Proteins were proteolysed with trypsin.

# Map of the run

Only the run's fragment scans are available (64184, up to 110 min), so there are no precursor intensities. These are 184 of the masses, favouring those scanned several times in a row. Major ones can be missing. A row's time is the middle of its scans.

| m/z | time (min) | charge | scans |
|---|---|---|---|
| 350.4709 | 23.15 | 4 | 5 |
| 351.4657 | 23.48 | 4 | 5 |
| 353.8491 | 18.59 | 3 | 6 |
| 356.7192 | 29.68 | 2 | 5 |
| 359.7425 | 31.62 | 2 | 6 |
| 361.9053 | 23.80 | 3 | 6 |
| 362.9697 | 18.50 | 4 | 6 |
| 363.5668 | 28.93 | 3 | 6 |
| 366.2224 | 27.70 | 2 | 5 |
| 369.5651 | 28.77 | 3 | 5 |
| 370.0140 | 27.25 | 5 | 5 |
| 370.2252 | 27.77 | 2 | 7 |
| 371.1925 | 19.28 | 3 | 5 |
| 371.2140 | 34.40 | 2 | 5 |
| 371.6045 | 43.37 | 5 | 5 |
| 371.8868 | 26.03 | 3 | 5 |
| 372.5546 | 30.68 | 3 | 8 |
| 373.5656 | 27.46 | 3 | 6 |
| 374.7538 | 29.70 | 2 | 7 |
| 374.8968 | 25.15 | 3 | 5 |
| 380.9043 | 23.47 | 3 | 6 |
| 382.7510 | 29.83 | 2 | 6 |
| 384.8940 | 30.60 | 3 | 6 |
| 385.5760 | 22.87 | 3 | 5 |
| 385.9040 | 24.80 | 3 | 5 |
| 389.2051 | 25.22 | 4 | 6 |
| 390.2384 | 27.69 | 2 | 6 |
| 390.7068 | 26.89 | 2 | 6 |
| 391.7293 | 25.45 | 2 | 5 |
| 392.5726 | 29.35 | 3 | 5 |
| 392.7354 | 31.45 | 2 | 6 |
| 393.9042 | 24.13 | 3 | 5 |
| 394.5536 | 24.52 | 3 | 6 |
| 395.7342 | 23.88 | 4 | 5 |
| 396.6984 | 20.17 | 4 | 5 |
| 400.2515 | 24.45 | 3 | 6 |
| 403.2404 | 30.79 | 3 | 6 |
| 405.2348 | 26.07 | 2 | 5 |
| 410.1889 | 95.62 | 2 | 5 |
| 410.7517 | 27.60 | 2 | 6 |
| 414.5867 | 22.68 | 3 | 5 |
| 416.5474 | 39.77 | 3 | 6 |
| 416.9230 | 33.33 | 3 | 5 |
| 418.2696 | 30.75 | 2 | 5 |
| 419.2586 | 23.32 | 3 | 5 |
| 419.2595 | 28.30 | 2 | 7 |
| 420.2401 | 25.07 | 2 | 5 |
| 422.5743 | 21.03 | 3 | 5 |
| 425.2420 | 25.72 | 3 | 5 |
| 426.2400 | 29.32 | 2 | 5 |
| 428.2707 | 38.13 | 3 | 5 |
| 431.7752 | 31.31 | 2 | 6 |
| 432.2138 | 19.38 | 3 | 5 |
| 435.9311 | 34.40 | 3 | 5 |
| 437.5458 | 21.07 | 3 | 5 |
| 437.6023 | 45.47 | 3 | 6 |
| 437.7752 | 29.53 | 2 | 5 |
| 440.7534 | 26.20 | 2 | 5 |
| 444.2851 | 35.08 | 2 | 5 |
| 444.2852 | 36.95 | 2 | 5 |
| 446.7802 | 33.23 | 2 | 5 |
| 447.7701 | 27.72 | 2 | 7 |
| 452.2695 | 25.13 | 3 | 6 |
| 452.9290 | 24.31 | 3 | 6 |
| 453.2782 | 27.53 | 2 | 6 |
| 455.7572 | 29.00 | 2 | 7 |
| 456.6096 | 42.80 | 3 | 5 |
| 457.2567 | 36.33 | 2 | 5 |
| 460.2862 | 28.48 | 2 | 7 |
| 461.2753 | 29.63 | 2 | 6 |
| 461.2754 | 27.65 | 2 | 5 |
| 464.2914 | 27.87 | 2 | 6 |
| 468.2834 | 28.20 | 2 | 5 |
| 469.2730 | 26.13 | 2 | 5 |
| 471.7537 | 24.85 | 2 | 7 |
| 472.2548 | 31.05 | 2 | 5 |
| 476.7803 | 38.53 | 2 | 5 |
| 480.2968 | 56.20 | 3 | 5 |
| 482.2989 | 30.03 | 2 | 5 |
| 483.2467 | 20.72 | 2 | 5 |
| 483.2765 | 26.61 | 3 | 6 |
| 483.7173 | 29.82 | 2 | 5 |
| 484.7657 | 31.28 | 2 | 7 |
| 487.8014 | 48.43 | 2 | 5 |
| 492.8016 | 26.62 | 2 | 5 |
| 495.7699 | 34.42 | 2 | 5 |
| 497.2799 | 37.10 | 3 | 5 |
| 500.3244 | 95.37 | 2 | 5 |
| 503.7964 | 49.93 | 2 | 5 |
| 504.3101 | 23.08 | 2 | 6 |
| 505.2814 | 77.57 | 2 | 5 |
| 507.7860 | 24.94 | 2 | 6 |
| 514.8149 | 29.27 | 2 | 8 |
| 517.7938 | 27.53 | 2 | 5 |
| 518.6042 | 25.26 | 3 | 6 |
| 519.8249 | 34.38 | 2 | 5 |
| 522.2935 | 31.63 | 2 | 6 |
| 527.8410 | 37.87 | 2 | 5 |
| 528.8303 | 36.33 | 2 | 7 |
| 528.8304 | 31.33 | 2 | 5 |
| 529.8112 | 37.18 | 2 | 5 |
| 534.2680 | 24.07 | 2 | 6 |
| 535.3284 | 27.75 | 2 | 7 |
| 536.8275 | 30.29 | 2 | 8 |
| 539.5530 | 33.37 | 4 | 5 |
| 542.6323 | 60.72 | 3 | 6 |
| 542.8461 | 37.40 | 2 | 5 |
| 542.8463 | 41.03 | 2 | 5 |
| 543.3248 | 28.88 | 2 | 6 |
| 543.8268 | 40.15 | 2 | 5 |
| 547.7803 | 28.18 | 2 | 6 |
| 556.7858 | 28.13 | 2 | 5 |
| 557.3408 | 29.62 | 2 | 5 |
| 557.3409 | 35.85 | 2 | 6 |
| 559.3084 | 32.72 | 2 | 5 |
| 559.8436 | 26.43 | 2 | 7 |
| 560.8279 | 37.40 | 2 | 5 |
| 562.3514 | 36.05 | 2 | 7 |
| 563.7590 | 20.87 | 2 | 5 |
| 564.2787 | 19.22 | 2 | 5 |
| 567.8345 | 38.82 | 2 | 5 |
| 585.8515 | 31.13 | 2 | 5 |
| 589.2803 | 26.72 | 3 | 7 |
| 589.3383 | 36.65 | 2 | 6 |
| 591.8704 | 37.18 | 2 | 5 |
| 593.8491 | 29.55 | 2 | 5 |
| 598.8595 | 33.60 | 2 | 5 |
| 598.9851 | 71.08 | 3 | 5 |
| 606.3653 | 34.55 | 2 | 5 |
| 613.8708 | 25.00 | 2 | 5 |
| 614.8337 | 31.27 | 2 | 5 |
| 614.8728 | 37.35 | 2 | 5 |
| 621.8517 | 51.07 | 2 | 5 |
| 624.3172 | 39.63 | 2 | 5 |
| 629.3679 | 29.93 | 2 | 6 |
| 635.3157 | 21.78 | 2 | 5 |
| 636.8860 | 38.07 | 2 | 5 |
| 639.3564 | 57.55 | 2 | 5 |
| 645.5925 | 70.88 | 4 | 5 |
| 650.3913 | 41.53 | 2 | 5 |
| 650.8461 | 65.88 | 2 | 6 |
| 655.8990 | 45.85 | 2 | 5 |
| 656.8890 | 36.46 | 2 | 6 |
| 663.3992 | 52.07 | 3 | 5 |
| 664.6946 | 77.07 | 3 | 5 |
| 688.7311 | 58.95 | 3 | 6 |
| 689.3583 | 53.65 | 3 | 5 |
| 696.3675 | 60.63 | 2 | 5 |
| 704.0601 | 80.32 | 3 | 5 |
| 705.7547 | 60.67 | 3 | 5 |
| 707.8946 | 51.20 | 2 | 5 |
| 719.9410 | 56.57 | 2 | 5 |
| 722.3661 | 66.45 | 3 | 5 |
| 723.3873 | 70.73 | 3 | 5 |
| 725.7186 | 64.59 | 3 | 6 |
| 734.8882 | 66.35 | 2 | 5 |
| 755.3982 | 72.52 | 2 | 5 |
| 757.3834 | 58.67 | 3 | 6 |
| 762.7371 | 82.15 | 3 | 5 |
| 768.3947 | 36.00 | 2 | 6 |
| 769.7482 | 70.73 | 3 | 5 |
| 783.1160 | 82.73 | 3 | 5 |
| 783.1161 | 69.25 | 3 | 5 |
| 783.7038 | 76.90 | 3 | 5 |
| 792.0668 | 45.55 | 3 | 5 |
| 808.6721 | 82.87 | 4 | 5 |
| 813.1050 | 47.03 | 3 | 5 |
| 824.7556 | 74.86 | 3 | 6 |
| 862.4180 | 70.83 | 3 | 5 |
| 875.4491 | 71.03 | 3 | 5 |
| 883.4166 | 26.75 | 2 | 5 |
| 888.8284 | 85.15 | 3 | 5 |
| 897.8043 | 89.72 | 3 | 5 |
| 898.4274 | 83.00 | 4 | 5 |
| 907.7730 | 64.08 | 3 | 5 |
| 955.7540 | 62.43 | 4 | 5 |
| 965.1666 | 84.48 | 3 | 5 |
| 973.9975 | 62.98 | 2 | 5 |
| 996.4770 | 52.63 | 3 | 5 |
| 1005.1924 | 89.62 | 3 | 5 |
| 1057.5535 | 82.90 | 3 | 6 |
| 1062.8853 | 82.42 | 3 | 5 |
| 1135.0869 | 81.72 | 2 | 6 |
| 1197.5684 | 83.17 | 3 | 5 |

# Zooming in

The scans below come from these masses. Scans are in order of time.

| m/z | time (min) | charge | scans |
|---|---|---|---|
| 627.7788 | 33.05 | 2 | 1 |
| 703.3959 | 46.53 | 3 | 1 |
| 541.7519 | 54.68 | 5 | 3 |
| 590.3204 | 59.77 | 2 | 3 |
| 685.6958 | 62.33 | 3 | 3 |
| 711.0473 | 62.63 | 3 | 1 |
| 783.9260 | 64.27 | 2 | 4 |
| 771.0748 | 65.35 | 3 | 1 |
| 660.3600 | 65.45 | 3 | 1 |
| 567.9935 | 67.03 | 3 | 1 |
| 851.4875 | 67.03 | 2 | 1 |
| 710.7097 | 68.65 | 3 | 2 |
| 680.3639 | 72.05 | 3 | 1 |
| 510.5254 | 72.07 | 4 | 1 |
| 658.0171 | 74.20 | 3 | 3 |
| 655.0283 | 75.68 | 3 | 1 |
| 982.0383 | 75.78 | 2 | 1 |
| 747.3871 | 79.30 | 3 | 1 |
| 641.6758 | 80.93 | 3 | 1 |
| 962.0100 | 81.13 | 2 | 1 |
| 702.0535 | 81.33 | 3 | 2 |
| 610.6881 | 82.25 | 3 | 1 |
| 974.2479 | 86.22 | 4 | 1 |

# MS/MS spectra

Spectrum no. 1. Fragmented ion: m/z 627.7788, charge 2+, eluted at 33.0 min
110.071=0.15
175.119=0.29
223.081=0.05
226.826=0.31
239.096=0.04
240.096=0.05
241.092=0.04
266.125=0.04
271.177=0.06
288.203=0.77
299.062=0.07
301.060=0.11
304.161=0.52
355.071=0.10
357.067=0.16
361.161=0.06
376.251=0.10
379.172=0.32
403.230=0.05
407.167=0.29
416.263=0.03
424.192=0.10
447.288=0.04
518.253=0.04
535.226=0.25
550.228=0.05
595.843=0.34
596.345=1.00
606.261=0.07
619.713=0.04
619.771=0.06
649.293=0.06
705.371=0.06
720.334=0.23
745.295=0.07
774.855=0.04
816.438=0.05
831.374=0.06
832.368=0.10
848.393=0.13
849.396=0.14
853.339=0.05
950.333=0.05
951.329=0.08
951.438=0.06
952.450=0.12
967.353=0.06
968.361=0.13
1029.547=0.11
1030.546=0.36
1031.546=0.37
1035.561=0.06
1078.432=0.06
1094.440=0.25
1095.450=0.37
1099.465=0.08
What it could be: unidentified

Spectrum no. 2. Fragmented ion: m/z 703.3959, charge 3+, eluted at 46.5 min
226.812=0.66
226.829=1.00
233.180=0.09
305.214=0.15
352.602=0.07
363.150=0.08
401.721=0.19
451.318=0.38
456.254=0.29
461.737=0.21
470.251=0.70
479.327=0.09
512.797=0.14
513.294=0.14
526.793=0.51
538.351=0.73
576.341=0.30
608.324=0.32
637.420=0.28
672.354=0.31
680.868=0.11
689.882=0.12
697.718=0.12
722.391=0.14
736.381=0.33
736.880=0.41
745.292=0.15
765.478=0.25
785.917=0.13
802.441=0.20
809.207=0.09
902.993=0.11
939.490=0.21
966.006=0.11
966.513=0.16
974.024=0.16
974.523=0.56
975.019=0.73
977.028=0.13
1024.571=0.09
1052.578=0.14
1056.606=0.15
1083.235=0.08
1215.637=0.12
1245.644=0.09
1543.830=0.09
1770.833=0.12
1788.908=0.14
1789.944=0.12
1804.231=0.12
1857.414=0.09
What it could be:
1) (tmtpro)-RDPEHIYQQVSK(tmtpro) (99%)
Fragment assignments: 451.318 (y_1), 538.351 (y_2), 637.420 (y_3), 765.478 (y_4), 1056.606 (y_6), 576.341 (b_2), 802.441 (b_4), 401.721 (b_4^2), 939.490 (b_5), 470.251 (b_5^2), 1052.578 (b_6), 526.793 (b_6^2), 1215.637 (b_7), 608.324 (b_7^2), 672.354 (b_8^2), 736.381 (b_9^2), 785.917 (b_10^2), 461.737 (b_5-NH3^2), 697.718 (precursor-NH3^3), 305.214 (whole tag), 736.880 (b_9^2 13C)

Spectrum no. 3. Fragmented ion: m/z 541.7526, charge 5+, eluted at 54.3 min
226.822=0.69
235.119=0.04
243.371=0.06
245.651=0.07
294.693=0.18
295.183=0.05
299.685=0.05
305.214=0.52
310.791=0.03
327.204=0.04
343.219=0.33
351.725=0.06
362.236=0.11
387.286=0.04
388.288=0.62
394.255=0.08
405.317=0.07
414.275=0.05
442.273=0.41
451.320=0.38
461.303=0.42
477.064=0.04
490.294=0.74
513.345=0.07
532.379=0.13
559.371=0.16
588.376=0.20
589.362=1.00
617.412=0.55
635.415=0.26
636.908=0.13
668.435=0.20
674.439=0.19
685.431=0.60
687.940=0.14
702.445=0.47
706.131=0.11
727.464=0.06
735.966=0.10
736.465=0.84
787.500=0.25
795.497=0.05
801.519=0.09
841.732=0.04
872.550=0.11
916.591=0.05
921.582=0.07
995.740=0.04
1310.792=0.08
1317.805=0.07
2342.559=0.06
What it could be:
1) (tmtpro)-GQVLVK(tmtpro)PGTVK(tmtpro)PHK(tmtpro) (99%)
Fragment assignments: 451.320 (y_1), 588.376 (y_2), 294.693 (y_2^2), 685.431 (y_3), 343.219 (y_3^2), 559.371 (y_4^2), 687.940 (y_7^2), 736.465 (y_8^2), 635.415 (y_9^3), 668.435 (y_10^3), 706.131 (y_11^3), 362.236 (b_1), 490.294 (b_2), 589.362 (b_3), 702.445 (b_4), 801.519 (b_5), 617.412 (b_6^2), 727.464 (y_8-H2O^2), 735.966 (b_9-H2O^2), 235.119 (internal-PH), 532.379 (internal-VK(tmtpro)), 787.500 (internal-PGTVK(tmtpro)), 305.214 (whole tag)

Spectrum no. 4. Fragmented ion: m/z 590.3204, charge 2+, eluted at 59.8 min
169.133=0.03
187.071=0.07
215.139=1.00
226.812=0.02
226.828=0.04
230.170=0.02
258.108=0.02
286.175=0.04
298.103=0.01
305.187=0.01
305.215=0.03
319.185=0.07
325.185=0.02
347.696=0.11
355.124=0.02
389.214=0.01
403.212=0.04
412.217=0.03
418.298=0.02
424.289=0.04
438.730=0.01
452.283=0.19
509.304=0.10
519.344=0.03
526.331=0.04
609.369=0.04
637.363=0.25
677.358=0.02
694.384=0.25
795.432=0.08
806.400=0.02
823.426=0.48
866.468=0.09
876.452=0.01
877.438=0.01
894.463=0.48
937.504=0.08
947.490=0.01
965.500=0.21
What it could be:
1) (tmtpro)-FGQGEAAPV (99%)
Fragment assignments: 215.139 (y_2), 286.175 (y_3), 452.283 (b_1), 509.304 (b_2), 637.363 (b_3), 694.384 (b_4), 823.426 (b_5), 894.463 (b_6), 965.500 (b_7), 677.358 (b_4-NH3), 806.400 (b_5-NH3), 876.452 (b_6-H2O), 877.438 (b_6-NH3), 947.490 (b_7-H2O), 424.289 (a_1), 609.369 (a_3), 795.432 (a_5), 866.468 (a_6), 937.504 (a_7), 187.071 (internal-GE), 258.108 (internal-GEA), 305.215 (whole tag)

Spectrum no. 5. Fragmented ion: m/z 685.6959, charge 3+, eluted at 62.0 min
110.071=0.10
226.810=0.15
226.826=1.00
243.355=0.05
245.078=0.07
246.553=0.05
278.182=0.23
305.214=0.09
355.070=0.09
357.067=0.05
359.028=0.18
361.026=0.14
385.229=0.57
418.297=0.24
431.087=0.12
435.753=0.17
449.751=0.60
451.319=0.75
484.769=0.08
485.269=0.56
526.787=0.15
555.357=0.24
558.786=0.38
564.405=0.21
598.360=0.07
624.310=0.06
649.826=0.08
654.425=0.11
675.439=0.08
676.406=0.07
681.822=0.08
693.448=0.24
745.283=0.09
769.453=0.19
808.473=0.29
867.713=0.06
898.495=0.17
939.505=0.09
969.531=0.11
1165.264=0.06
What it could be:
1) (tmtpro)-LHVDEAM(ox)MDEIK(tmtpro) (98%)
Fragment assignments: 451.319 (y_1), 564.405 (y_2), 693.448 (y_3), 808.473 (y_4), 939.505 (y_5), 418.297 (b_1), 555.357 (b_2), 278.182 (b_2^2), 654.425 (b_3), 769.453 (b_4), 385.229 (b_4^2), 898.495 (b_5), 449.751 (b_5^2), 969.531 (b_6), 485.269 (b_6^2), 558.786 (b_7^2), 624.310 (b_8^2), 681.822 (b_9^2), 675.439 (y_3-H2O), 245.078 (internal-DE), 110.071 (immonium H), 305.214 (whole tag)

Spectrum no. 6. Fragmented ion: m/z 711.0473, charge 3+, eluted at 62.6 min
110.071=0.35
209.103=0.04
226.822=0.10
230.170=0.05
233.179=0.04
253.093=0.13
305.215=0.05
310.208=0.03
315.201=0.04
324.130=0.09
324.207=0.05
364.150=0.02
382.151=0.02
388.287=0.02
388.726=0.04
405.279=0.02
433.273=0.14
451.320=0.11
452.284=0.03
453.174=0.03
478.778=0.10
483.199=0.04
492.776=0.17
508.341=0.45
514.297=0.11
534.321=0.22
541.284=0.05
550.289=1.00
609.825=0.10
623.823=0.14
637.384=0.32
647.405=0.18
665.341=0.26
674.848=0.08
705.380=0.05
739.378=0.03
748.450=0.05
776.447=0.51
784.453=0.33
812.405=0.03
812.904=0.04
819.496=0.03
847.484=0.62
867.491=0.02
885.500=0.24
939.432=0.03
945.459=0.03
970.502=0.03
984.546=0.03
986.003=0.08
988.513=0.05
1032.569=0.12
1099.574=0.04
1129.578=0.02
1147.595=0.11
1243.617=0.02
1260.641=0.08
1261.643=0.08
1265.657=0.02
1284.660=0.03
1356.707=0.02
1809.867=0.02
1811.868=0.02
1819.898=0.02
What it could be:
1) (tmtpro)-QTIEAHDFTFEGK(tmtpro) (99%)
Fragment assignments: 451.320 (y_1), 508.341 (y_2), 637.384 (y_3), 784.453 (y_4), 885.500 (y_5), 1032.569 (y_6), 1147.595 (y_7), 1284.660 (y_8), 433.273 (b_1), 534.321 (b_2), 647.405 (b_3), 776.447 (b_4), 847.484 (b_5), 984.546 (b_6), 492.776 (b_6^2), 1099.574 (b_7), 550.289 (b_7^2), 623.823 (b_8^2), 812.405 (b_11^2), 867.491 (y_5-H2O), 1129.578 (y_7-H2O), 541.284 (b_7-H2O^2), 665.341 (b_9-H2O^2), 405.279 (a_1), 748.450 (a_4), 705.380 (precursor-NH3^3), 209.103 (internal-AH), 253.093 (internal-HD), 324.130 (internal-AHD), 364.150 (internal-DFT), 453.174 (internal-EAHD), 110.071 (immonium H), 305.215 (whole tag), 812.904 (b_11^2 13C)

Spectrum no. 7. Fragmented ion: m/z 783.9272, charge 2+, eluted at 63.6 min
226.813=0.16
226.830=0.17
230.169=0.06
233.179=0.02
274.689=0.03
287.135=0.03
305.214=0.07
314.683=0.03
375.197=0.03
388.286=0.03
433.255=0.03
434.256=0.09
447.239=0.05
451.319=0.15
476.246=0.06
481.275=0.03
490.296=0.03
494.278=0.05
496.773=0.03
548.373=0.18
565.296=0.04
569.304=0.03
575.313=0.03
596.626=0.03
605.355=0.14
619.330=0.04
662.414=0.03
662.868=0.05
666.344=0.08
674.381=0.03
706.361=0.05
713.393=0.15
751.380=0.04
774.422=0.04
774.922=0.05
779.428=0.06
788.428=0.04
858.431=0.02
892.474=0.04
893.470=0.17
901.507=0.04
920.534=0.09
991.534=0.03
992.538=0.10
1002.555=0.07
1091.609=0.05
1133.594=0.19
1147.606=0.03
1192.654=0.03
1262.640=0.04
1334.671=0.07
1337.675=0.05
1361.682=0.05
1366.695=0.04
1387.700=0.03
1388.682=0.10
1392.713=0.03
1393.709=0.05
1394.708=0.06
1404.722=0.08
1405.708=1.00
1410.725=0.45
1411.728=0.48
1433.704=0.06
What it could be:
1) (tmtpro)-EMTLNVVTAER (99%)
Fragment assignments: 375.197 (y_3), 476.246 (y_4), 575.313 (y_5), 674.381 (y_6), 788.428 (y_7), 901.507 (y_8), 1002.555 (y_9), 1133.594 (y_10), 434.256 (b_1), 565.296 (b_2), 666.344 (b_3), 779.428 (b_4), 893.470 (b_5), 992.538 (b_6), 1091.609 (b_7), 1192.654 (b_8), 287.135 (y_2-NH3), 774.922 (precursor-H2O^2), 305.214 (whole tag)

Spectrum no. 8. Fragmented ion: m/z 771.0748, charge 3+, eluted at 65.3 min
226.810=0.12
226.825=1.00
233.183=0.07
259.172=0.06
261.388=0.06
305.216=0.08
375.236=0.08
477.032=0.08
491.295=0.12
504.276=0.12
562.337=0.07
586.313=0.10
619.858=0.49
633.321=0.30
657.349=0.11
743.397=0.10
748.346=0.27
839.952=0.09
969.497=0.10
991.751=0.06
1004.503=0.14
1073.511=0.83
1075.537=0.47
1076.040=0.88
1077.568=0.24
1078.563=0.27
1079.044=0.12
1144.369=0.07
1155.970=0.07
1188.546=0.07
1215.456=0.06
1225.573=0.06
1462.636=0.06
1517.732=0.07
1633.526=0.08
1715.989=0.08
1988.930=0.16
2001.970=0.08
What it could be:
1) (tmtpro)-WAK(tmtpro)EDPLDDEEISR (99%)
Fragment assignments: 375.236 (y_3), 504.276 (y_4), 633.321 (y_5), 748.346 (y_6), 1073.511 (y_9), 1188.546 (y_10), 491.295 (b_1), 562.337 (b_2), 619.858 (b_5^2), 839.952 (b_9^2), 305.216 (whole tag)

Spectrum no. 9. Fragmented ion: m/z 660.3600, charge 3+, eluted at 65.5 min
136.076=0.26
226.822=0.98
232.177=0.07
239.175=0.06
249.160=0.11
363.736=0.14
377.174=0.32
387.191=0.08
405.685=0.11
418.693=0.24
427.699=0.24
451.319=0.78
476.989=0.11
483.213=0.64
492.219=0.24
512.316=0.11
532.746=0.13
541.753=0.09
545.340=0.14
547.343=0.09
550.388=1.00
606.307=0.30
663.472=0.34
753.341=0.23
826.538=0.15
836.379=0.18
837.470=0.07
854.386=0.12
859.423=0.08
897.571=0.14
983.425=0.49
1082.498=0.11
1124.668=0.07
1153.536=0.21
What it could be:
1) (tmtpro)-EGDM(ox)TEVAYIVK(tmtpro) (99%)
Fragment assignments: 451.319 (y_1), 550.388 (y_2), 663.472 (y_3), 826.538 (y_4), 897.571 (y_5), 606.307 (b_3), 753.341 (b_4), 854.386 (b_5), 983.425 (b_6), 1082.498 (b_7), 1153.536 (b_8), 836.379 (b_5-H2O), 136.076 (immonium Y)

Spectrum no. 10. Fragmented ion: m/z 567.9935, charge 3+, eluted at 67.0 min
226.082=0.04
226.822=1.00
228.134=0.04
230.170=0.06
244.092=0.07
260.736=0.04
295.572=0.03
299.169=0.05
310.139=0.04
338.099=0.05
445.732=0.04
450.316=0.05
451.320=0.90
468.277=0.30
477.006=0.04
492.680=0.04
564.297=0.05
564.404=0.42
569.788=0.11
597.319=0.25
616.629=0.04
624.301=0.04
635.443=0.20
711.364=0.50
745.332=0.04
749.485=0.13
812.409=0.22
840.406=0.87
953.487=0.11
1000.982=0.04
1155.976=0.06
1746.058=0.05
What it could be:
1) (tmtpro)-YENELNALK(tmtpro) (99%)
Fragment assignments: 451.320 (y_1), 564.404 (y_2), 635.443 (y_3), 749.485 (y_4), 468.277 (b_1), 597.319 (b_2), 711.364 (b_3), 840.406 (b_4), 953.487 (b_5), 812.409 (a_4), 226.082 (internal-EN-H2O), 228.134 (internal-LN), 244.092 (internal-EN)

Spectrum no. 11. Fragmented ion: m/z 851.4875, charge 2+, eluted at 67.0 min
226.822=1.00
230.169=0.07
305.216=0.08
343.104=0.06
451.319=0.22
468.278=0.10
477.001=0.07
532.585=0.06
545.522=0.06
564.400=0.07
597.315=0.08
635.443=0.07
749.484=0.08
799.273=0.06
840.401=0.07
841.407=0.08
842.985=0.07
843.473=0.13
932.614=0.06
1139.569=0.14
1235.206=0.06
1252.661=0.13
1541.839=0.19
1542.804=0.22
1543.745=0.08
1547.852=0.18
Same neutral mass as scan 10, in a different charge state and at about the same time. The peaks in common include that scan's b_1, b_2, b_4, y_1, y_2, y_3 and y_4.
What it could be:
1) (tmtpro)-YENELNALK(tmtpro) (99%)
Fragment assignments: 451.319 (y_1), 564.400 (y_2), 635.443 (y_3), 749.484 (y_4), 468.278 (b_1), 597.315 (b_2), 840.401 (b_4), 842.985 (precursor-NH3^2), 305.216 (whole tag)

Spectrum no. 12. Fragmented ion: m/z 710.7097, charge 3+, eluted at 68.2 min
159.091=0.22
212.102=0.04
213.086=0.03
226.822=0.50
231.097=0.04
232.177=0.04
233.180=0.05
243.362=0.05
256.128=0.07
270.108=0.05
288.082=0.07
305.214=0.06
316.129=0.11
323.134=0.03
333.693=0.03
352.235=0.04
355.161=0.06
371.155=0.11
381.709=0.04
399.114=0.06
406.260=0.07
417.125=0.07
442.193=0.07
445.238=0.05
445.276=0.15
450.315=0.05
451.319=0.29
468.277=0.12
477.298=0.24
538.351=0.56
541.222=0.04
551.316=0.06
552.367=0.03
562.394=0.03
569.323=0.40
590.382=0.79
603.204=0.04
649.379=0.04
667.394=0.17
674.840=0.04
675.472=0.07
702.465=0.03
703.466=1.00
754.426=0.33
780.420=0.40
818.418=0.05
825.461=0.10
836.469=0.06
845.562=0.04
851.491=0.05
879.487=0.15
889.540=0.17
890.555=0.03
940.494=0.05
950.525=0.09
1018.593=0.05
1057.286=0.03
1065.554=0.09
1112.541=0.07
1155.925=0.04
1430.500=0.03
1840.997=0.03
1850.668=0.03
What it could be:
1) (tmtpro)-TAIIWEGDDASQ(deam)SK(tmtpro) (99%)
Fragment assignments: 451.319 (y_1), 538.351 (y_2), 667.394 (y_3), 754.426 (y_4), 825.461 (y_5), 940.494 (y_6), 1112.541 (y_8), 406.260 (b_1), 477.298 (b_2), 590.382 (b_3), 703.466 (b_4), 889.540 (b_5), 1018.593 (b_6), 649.379 (y_3-H2O), 818.418 (y_12-H2O^2), 675.472 (a_4), 288.082 (internal-GDD), 316.129 (internal-WE), 417.125 (internal-EGDD), 159.091 (immonium W), 305.214 (whole tag)

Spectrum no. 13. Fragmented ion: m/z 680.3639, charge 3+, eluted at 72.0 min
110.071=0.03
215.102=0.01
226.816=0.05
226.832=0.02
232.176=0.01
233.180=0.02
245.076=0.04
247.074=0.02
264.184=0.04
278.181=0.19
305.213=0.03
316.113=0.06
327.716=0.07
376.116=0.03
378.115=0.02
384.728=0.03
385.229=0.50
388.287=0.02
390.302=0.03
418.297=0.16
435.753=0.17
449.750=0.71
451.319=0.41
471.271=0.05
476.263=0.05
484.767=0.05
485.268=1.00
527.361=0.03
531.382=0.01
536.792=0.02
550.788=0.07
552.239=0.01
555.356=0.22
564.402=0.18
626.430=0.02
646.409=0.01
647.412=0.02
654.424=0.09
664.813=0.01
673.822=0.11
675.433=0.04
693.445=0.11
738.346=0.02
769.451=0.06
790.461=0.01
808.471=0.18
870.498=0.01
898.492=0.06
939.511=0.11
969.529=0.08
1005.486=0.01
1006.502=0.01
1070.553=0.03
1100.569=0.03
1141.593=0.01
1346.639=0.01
Against scan 5, the neutral mass is about 16.00 Da lighter. Recurring here: scan 5's b_5^2, b_6, b_6^2, y_1, y_2, y_3, y_4 and y_5. Shifted by that mass, divided by the ion's charge: scan 5's b_7^2 to 550.788, b_9^2 to 673.822.
What it could be:
1) (tmtpro)-LHVDEAMMDEIK(tmtpro) (99%)
Fragment assignments: 451.319 (y_1), 564.402 (y_2), 693.445 (y_3), 808.471 (y_4), 939.511 (y_5), 1070.553 (y_6), 1141.593 (y_7), 418.297 (b_1), 555.356 (b_2), 278.181 (b_2^2), 654.424 (b_3), 327.716 (b_3^2), 769.451 (b_4), 385.229 (b_4^2), 898.492 (b_5), 449.750 (b_5^2), 969.529 (b_6), 485.268 (b_6^2), 1100.569 (b_7), 550.788 (b_7^2), 1346.639 (b_9), 673.822 (b_9^2), 738.346 (b_10^2), 675.433 (y_3-H2O), 790.461 (y_4-H2O), 476.263 (b_6-H2O^2), 664.813 (b_9-H2O^2), 390.302 (a_1), 527.361 (a_2), 626.430 (a_3), 870.498 (a_5), 215.102 (internal-VD), 245.076 (internal-DE), 247.074 (internal-MD), 316.113 (internal-DEA), 376.116 (internal-MDE), 378.115 (internal-MMD), 110.071 (immonium H), 305.213 (whole tag)

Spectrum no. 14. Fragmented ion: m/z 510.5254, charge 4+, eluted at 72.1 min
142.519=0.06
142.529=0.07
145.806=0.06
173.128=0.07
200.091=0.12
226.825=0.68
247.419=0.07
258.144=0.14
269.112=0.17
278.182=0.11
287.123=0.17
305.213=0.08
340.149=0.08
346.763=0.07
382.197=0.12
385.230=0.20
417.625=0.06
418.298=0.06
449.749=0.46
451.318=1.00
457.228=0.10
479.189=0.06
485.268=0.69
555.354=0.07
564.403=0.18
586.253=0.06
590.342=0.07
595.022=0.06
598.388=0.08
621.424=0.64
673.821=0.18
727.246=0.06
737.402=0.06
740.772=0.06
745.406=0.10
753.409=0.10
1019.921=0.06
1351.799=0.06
The same neutral mass as scan 13, in a different charge state and at about the same time. The peaks in common include scan 13's b_2, b_2^2, b_4^2, b_5^2, b_6^2, b_9^2, y_1 and y_2.
What it could be:
1) (tmtpro)-LHVDEAMMDEIK(tmtpro) (99%)
Fragment assignments: 451.318 (y_1), 564.403 (y_2), 418.298 (b_1), 555.354 (b_2), 278.182 (b_2^2), 385.230 (b_4^2), 449.749 (b_5^2), 485.268 (b_6^2), 673.821 (b_9^2), 305.213 (whole tag)

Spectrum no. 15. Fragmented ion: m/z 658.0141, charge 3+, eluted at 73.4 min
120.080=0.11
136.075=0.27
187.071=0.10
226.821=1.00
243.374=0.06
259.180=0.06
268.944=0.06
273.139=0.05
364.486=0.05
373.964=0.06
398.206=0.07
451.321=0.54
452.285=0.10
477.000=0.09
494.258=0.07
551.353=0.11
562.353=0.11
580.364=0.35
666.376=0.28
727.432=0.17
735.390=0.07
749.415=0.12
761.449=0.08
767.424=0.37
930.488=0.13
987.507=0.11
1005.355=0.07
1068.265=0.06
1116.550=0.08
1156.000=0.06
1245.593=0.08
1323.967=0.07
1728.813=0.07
What it could be:
1) (tmtpro)-FVDTYGEEFEK(tmtpro) (99%)
Fragment assignments: 451.321 (y_1), 580.364 (y_2), 727.432 (y_3), 452.285 (b_1), 551.353 (b_2), 666.376 (b_3), 767.424 (b_4), 930.488 (b_5), 987.507 (b_6), 1116.550 (b_7), 1245.593 (b_8), 562.353 (y_2-H2O), 749.415 (b_4-H2O), 187.071 (internal-GE), 120.080 (immonium F), 136.075 (immonium Y)

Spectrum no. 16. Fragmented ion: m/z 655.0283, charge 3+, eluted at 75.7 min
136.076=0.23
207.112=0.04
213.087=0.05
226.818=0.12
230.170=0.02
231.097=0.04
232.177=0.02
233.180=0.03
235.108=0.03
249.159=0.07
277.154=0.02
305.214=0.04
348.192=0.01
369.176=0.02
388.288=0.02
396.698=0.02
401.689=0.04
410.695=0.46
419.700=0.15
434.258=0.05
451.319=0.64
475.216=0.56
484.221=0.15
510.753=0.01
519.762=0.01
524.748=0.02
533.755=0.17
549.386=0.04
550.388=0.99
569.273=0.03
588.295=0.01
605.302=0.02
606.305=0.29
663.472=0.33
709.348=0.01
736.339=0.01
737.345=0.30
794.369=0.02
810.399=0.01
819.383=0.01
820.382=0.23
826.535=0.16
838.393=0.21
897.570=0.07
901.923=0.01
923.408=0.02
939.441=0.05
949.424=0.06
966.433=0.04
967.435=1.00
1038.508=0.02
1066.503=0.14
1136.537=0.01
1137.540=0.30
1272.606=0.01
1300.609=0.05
Compared with scan 9, the neutral mass is about 16.00 Da lighter. Recurring here: scan 9's b_3, y_1, y_2, y_3, y_4 and y_5. Shifted by that mass: scan 9's b_4 to 737.345, b_5 to 838.393, b_6 to 967.435, b_7 to 1066.503, b_8 to 1137.540.
What it could be:
1) (tmtpro)-EGDMTEVAYIVK(tmtpro) (99%)
Fragment assignments: 451.319 (y_1), 550.388 (y_2), 663.472 (y_3), 826.535 (y_4), 897.570 (y_5), 434.258 (b_1), 606.305 (b_3), 737.345 (b_4), 838.393 (b_5), 967.435 (b_6), 1066.503 (b_7), 1137.540 (b_8), 1300.609 (b_9), 588.295 (b_3-H2O), 820.382 (b_5-H2O), 949.424 (b_6-H2O), 709.348 (a_4), 810.399 (a_5), 939.441 (a_6), 1038.508 (a_7), 1272.606 (a_9), 207.112 (internal-AY-CO), 213.087 (internal-TE-H2O), 231.097 (internal-TE), 235.108 (internal-AY), 249.159 (internal-YI-CO), 277.154 (internal-YI), 348.192 (internal-AYI), 136.076 (immonium Y), 305.214 (whole tag)

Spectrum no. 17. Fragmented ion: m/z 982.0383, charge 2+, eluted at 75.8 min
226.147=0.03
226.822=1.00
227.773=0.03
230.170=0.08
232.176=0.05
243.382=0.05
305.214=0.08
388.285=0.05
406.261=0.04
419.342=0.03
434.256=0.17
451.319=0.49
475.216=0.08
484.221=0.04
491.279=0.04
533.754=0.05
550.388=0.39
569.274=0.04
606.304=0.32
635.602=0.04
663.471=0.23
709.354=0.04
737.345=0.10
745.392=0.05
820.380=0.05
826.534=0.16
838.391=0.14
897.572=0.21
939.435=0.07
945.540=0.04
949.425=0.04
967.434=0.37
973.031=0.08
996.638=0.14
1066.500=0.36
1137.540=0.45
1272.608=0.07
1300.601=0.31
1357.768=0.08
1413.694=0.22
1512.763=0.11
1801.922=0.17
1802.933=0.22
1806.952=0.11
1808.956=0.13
The same neutral mass as scan 16, in a different charge state and at about the same time. Shared peaks include that scan's b_7, b_8, b_9, y_1, y_2, y_3, y_4 and y_5.
What it could be:
1) (tmtpro)-EGDMTEVAYIVK(tmtpro) (99%)
Fragment assignments: 451.319 (y_1), 550.388 (y_2), 663.471 (y_3), 826.534 (y_4), 897.572 (y_5), 996.638 (y_6), 1357.768 (y_9), 434.256 (b_1), 491.279 (b_2), 606.304 (b_3), 737.345 (b_4), 838.391 (b_5), 967.434 (b_6), 1066.500 (b_7), 1137.540 (b_8), 1300.601 (b_9), 1413.694 (b_10), 1512.763 (b_11), 820.380 (b_5-H2O), 949.425 (b_6-H2O), 406.261 (a_1), 709.354 (a_4), 939.435 (a_6), 1272.608 (a_9), 973.031 (precursor-H2O^2), 305.214 (whole tag)

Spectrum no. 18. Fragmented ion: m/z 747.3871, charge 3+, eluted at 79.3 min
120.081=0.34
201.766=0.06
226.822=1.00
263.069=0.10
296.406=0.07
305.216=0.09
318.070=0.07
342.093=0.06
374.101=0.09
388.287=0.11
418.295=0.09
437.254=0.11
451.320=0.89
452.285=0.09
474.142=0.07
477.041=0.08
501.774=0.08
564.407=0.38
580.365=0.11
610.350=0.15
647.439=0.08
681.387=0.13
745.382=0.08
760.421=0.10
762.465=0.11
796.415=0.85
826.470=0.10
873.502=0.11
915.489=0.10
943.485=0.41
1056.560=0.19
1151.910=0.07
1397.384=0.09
What it could be:
1) (tmtpro)-FGTADFINDEDM(ox)LK(tmtpro) (99%)
Fragment assignments: 451.320 (y_1), 564.407 (y_2), 826.470 (y_4), 452.285 (b_1), 610.350 (b_3), 681.387 (b_4), 796.415 (b_5), 943.485 (b_6), 1056.560 (b_7), 647.439 (y_3-CH4SO), 762.465 (y_4-CH4SO), 915.489 (a_6), 263.069 (internal-DM(ox)), 120.081 (immonium F), 305.216 (whole tag)

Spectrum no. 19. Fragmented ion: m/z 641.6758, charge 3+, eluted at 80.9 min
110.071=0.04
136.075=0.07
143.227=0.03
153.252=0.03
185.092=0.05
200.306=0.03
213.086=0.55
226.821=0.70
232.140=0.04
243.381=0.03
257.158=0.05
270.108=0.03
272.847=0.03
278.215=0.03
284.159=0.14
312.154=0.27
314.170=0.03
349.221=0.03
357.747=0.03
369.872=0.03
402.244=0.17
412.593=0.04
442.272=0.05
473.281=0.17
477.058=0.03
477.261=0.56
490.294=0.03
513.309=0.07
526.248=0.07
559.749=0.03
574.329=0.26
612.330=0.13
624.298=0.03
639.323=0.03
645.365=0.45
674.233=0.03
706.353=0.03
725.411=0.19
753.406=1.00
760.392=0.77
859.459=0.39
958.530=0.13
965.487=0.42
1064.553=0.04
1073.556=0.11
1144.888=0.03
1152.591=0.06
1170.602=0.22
What it could be:
1) (tmtpro)-GDYLPDVVDATAGLGR (99%)
Fragment assignments: 232.140 (y_2), 402.244 (y_4), 473.281 (y_5), 574.329 (y_6), 645.365 (y_7), 760.392 (y_8), 859.459 (y_9), 958.530 (y_10), 1073.556 (y_11), 1170.602 (y_12), 477.261 (b_2), 753.406 (b_4), 965.487 (b_6), 1064.553 (b_7), 1152.591 (y_12-H2O), 612.330 (a_3), 725.411 (a_4), 185.092 (internal-PD-CO), 213.086 (internal-PD), 312.154 (internal-PDV), 314.170 (internal-DVV), 526.248 (internal-PDVVD), 136.075 (immonium Y)

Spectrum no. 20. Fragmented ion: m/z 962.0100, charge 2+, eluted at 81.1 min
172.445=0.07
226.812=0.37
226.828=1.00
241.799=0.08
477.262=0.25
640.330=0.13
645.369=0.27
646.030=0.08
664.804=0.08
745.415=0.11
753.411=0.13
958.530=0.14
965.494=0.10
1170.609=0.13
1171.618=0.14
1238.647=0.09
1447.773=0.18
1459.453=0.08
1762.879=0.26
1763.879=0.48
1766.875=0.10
The same neutral mass as scan 19, at another charge and at about the same time. Shared peaks include that scan's b_2, b_4, b_6, y_7, y_10 and y_12.
What it could be:
1) (tmtpro)-GDYLPDVVDATAGLGR (90%)
Fragment assignments: 645.369 (y_7), 958.530 (y_10), 1170.609 (y_12), 477.262 (b_2), 640.330 (b_3), 753.411 (b_4), 965.494 (b_6), 1171.618 (y_12 13C)

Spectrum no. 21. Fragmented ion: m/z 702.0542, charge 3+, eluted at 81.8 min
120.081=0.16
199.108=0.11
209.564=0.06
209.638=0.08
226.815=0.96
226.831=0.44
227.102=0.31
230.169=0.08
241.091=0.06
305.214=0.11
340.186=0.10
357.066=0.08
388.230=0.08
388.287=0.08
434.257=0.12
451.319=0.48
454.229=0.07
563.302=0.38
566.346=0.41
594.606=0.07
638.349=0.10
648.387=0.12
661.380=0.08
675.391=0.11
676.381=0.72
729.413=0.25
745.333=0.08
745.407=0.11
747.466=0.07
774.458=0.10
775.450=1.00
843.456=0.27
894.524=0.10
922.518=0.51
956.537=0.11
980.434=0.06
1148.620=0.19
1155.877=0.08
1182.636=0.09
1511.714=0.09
What it could be:
1) (tmtpro)-EQ(deam)IVFPEINYDK(tmtpro) (99%)
Fragment assignments: 451.319 (y_1), 566.346 (y_2), 729.413 (y_3), 843.456 (y_4), 956.537 (y_5), 1182.636 (y_7), 434.257 (b_1), 563.302 (b_2), 676.381 (b_3), 775.450 (b_4), 922.518 (b_5), 1148.620 (b_7), 648.387 (a_3), 894.524 (a_5), 199.108 (internal-PE-CO), 227.102 (internal-PE), 340.186 (internal-PEI), 454.229 (internal-PEIN), 120.081 (immonium F), 305.214 (whole tag)

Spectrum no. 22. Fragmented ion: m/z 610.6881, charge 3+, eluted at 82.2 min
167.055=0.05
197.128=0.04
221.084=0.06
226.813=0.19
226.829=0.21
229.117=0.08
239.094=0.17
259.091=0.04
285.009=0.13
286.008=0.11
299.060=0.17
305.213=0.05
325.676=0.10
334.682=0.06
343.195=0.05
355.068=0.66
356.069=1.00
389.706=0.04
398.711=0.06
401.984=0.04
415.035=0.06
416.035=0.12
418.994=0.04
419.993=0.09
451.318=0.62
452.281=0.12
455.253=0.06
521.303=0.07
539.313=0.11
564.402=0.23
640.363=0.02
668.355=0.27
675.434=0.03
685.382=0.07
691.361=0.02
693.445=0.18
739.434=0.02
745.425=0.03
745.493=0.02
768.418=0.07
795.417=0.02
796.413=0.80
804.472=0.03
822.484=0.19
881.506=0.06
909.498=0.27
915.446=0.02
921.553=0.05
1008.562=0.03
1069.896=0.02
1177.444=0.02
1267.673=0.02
What it could be:
1) (tmtpro)-FSEQIVEELK(tmtpro) (99%)
Fragment assignments: 451.318 (y_1), 564.402 (y_2), 693.445 (y_3), 822.484 (y_4), 921.553 (y_5), 452.281 (b_1), 539.313 (b_2), 668.355 (b_3), 796.413 (b_4), 909.498 (b_5), 1008.562 (b_6), 675.434 (y_3-H2O), 804.472 (y_4-H2O), 521.303 (b_2-H2O), 640.363 (a_3), 768.418 (a_4), 881.506 (a_5), 229.117 (internal-VE), 259.091 (internal-EE), 305.213 (whole tag)

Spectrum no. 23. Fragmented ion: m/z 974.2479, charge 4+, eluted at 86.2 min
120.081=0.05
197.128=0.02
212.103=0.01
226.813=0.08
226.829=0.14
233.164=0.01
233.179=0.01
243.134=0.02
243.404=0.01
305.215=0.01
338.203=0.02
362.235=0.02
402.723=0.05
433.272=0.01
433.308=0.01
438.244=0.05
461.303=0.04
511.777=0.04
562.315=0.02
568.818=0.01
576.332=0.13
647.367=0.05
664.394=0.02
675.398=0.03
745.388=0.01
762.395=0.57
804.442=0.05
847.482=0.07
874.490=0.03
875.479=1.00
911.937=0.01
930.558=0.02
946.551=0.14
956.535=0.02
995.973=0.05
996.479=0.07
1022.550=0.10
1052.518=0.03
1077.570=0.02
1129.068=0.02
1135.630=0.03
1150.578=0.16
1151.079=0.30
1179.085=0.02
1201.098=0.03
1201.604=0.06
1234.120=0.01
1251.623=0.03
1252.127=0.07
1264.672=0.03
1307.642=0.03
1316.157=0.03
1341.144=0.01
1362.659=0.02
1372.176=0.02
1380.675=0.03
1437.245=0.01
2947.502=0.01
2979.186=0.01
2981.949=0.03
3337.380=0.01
What it could be:
1) (tmtpro)-QELEAFIEQTTPVLPASEEERDTQPTLSFQR (99%)
Fragment assignments: 1077.570 (y_9), 911.937 (y_15^2), 995.973 (y_17^2), 1052.518 (y_18^2), 1150.578 (y_20^2), 1201.098 (y_21^2), 1251.623 (y_22^2), 433.272 (b_1), 562.315 (b_2), 675.398 (b_3), 804.442 (b_4), 875.479 (b_5), 1022.550 (b_6), 1135.630 (b_7), 1264.672 (b_8), 847.482 (a_5), 197.128 (internal-PV), 243.134 (internal-EL), 120.081 (immonium F), 305.215 (whole tag), 996.479 (y_17^2 13C), 1151.079 (y_20^2 13C), 1201.604 (y_21^2 13C), 1252.127 (y_22^2 13C)

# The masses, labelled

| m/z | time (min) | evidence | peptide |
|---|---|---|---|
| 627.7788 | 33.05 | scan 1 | not assigned |
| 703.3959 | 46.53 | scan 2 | (tmtpro)-RDPEHIYQQVSK(tmtpro) |
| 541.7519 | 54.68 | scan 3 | (tmtpro)-GQVLVK(tmtpro)PGTVK(tmtpro)PHK(tmtpro) |
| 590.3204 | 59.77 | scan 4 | (tmtpro)-FGQGEAAPV |
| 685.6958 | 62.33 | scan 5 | (tmtpro)-LHVDEAM(ox)MDEIK(tmtpro) |
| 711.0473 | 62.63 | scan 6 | (tmtpro)-QTIEAHDFTFEGK(tmtpro) |
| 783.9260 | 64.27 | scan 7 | (tmtpro)-EMTLNVVTAER |
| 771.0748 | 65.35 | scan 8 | (tmtpro)-WAK(tmtpro)EDPLDDEEISR |
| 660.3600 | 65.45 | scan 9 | (tmtpro)-EGDM(ox)TEVAYIVK(tmtpro) |
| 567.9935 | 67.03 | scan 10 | (tmtpro)-YENELNALK(tmtpro) |
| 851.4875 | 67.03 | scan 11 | (tmtpro)-YENELNALK(tmtpro) |
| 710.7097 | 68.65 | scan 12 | (tmtpro)-TAIIWEGDDASQ(deam)SK(tmtpro) |
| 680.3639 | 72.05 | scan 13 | (tmtpro)-LHVDEAMMDEIK(tmtpro) |
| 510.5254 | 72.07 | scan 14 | (tmtpro)-LHVDEAMMDEIK(tmtpro) |
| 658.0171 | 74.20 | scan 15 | (tmtpro)-FVDTYGEEFEK(tmtpro) |
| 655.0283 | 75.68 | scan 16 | (tmtpro)-EGDMTEVAYIVK(tmtpro) |
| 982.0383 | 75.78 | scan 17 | (tmtpro)-EGDMTEVAYIVK(tmtpro) |
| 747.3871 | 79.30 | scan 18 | (tmtpro)-FGTADFINDEDM(ox)LK(tmtpro) |
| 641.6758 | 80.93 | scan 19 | (tmtpro)-GDYLPDVVDATAGLGR |
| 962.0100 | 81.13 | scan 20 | (tmtpro)-GDYLPDVVDATAGLGR |
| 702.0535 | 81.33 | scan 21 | (tmtpro)-EQ(deam)IVFPEINYDK(tmtpro) |
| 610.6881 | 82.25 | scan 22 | (tmtpro)-FSEQIVEELK(tmtpro) |
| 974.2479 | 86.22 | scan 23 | (tmtpro)-QELEAFIEQTTPVLPASEEERDTQPTLSFQR |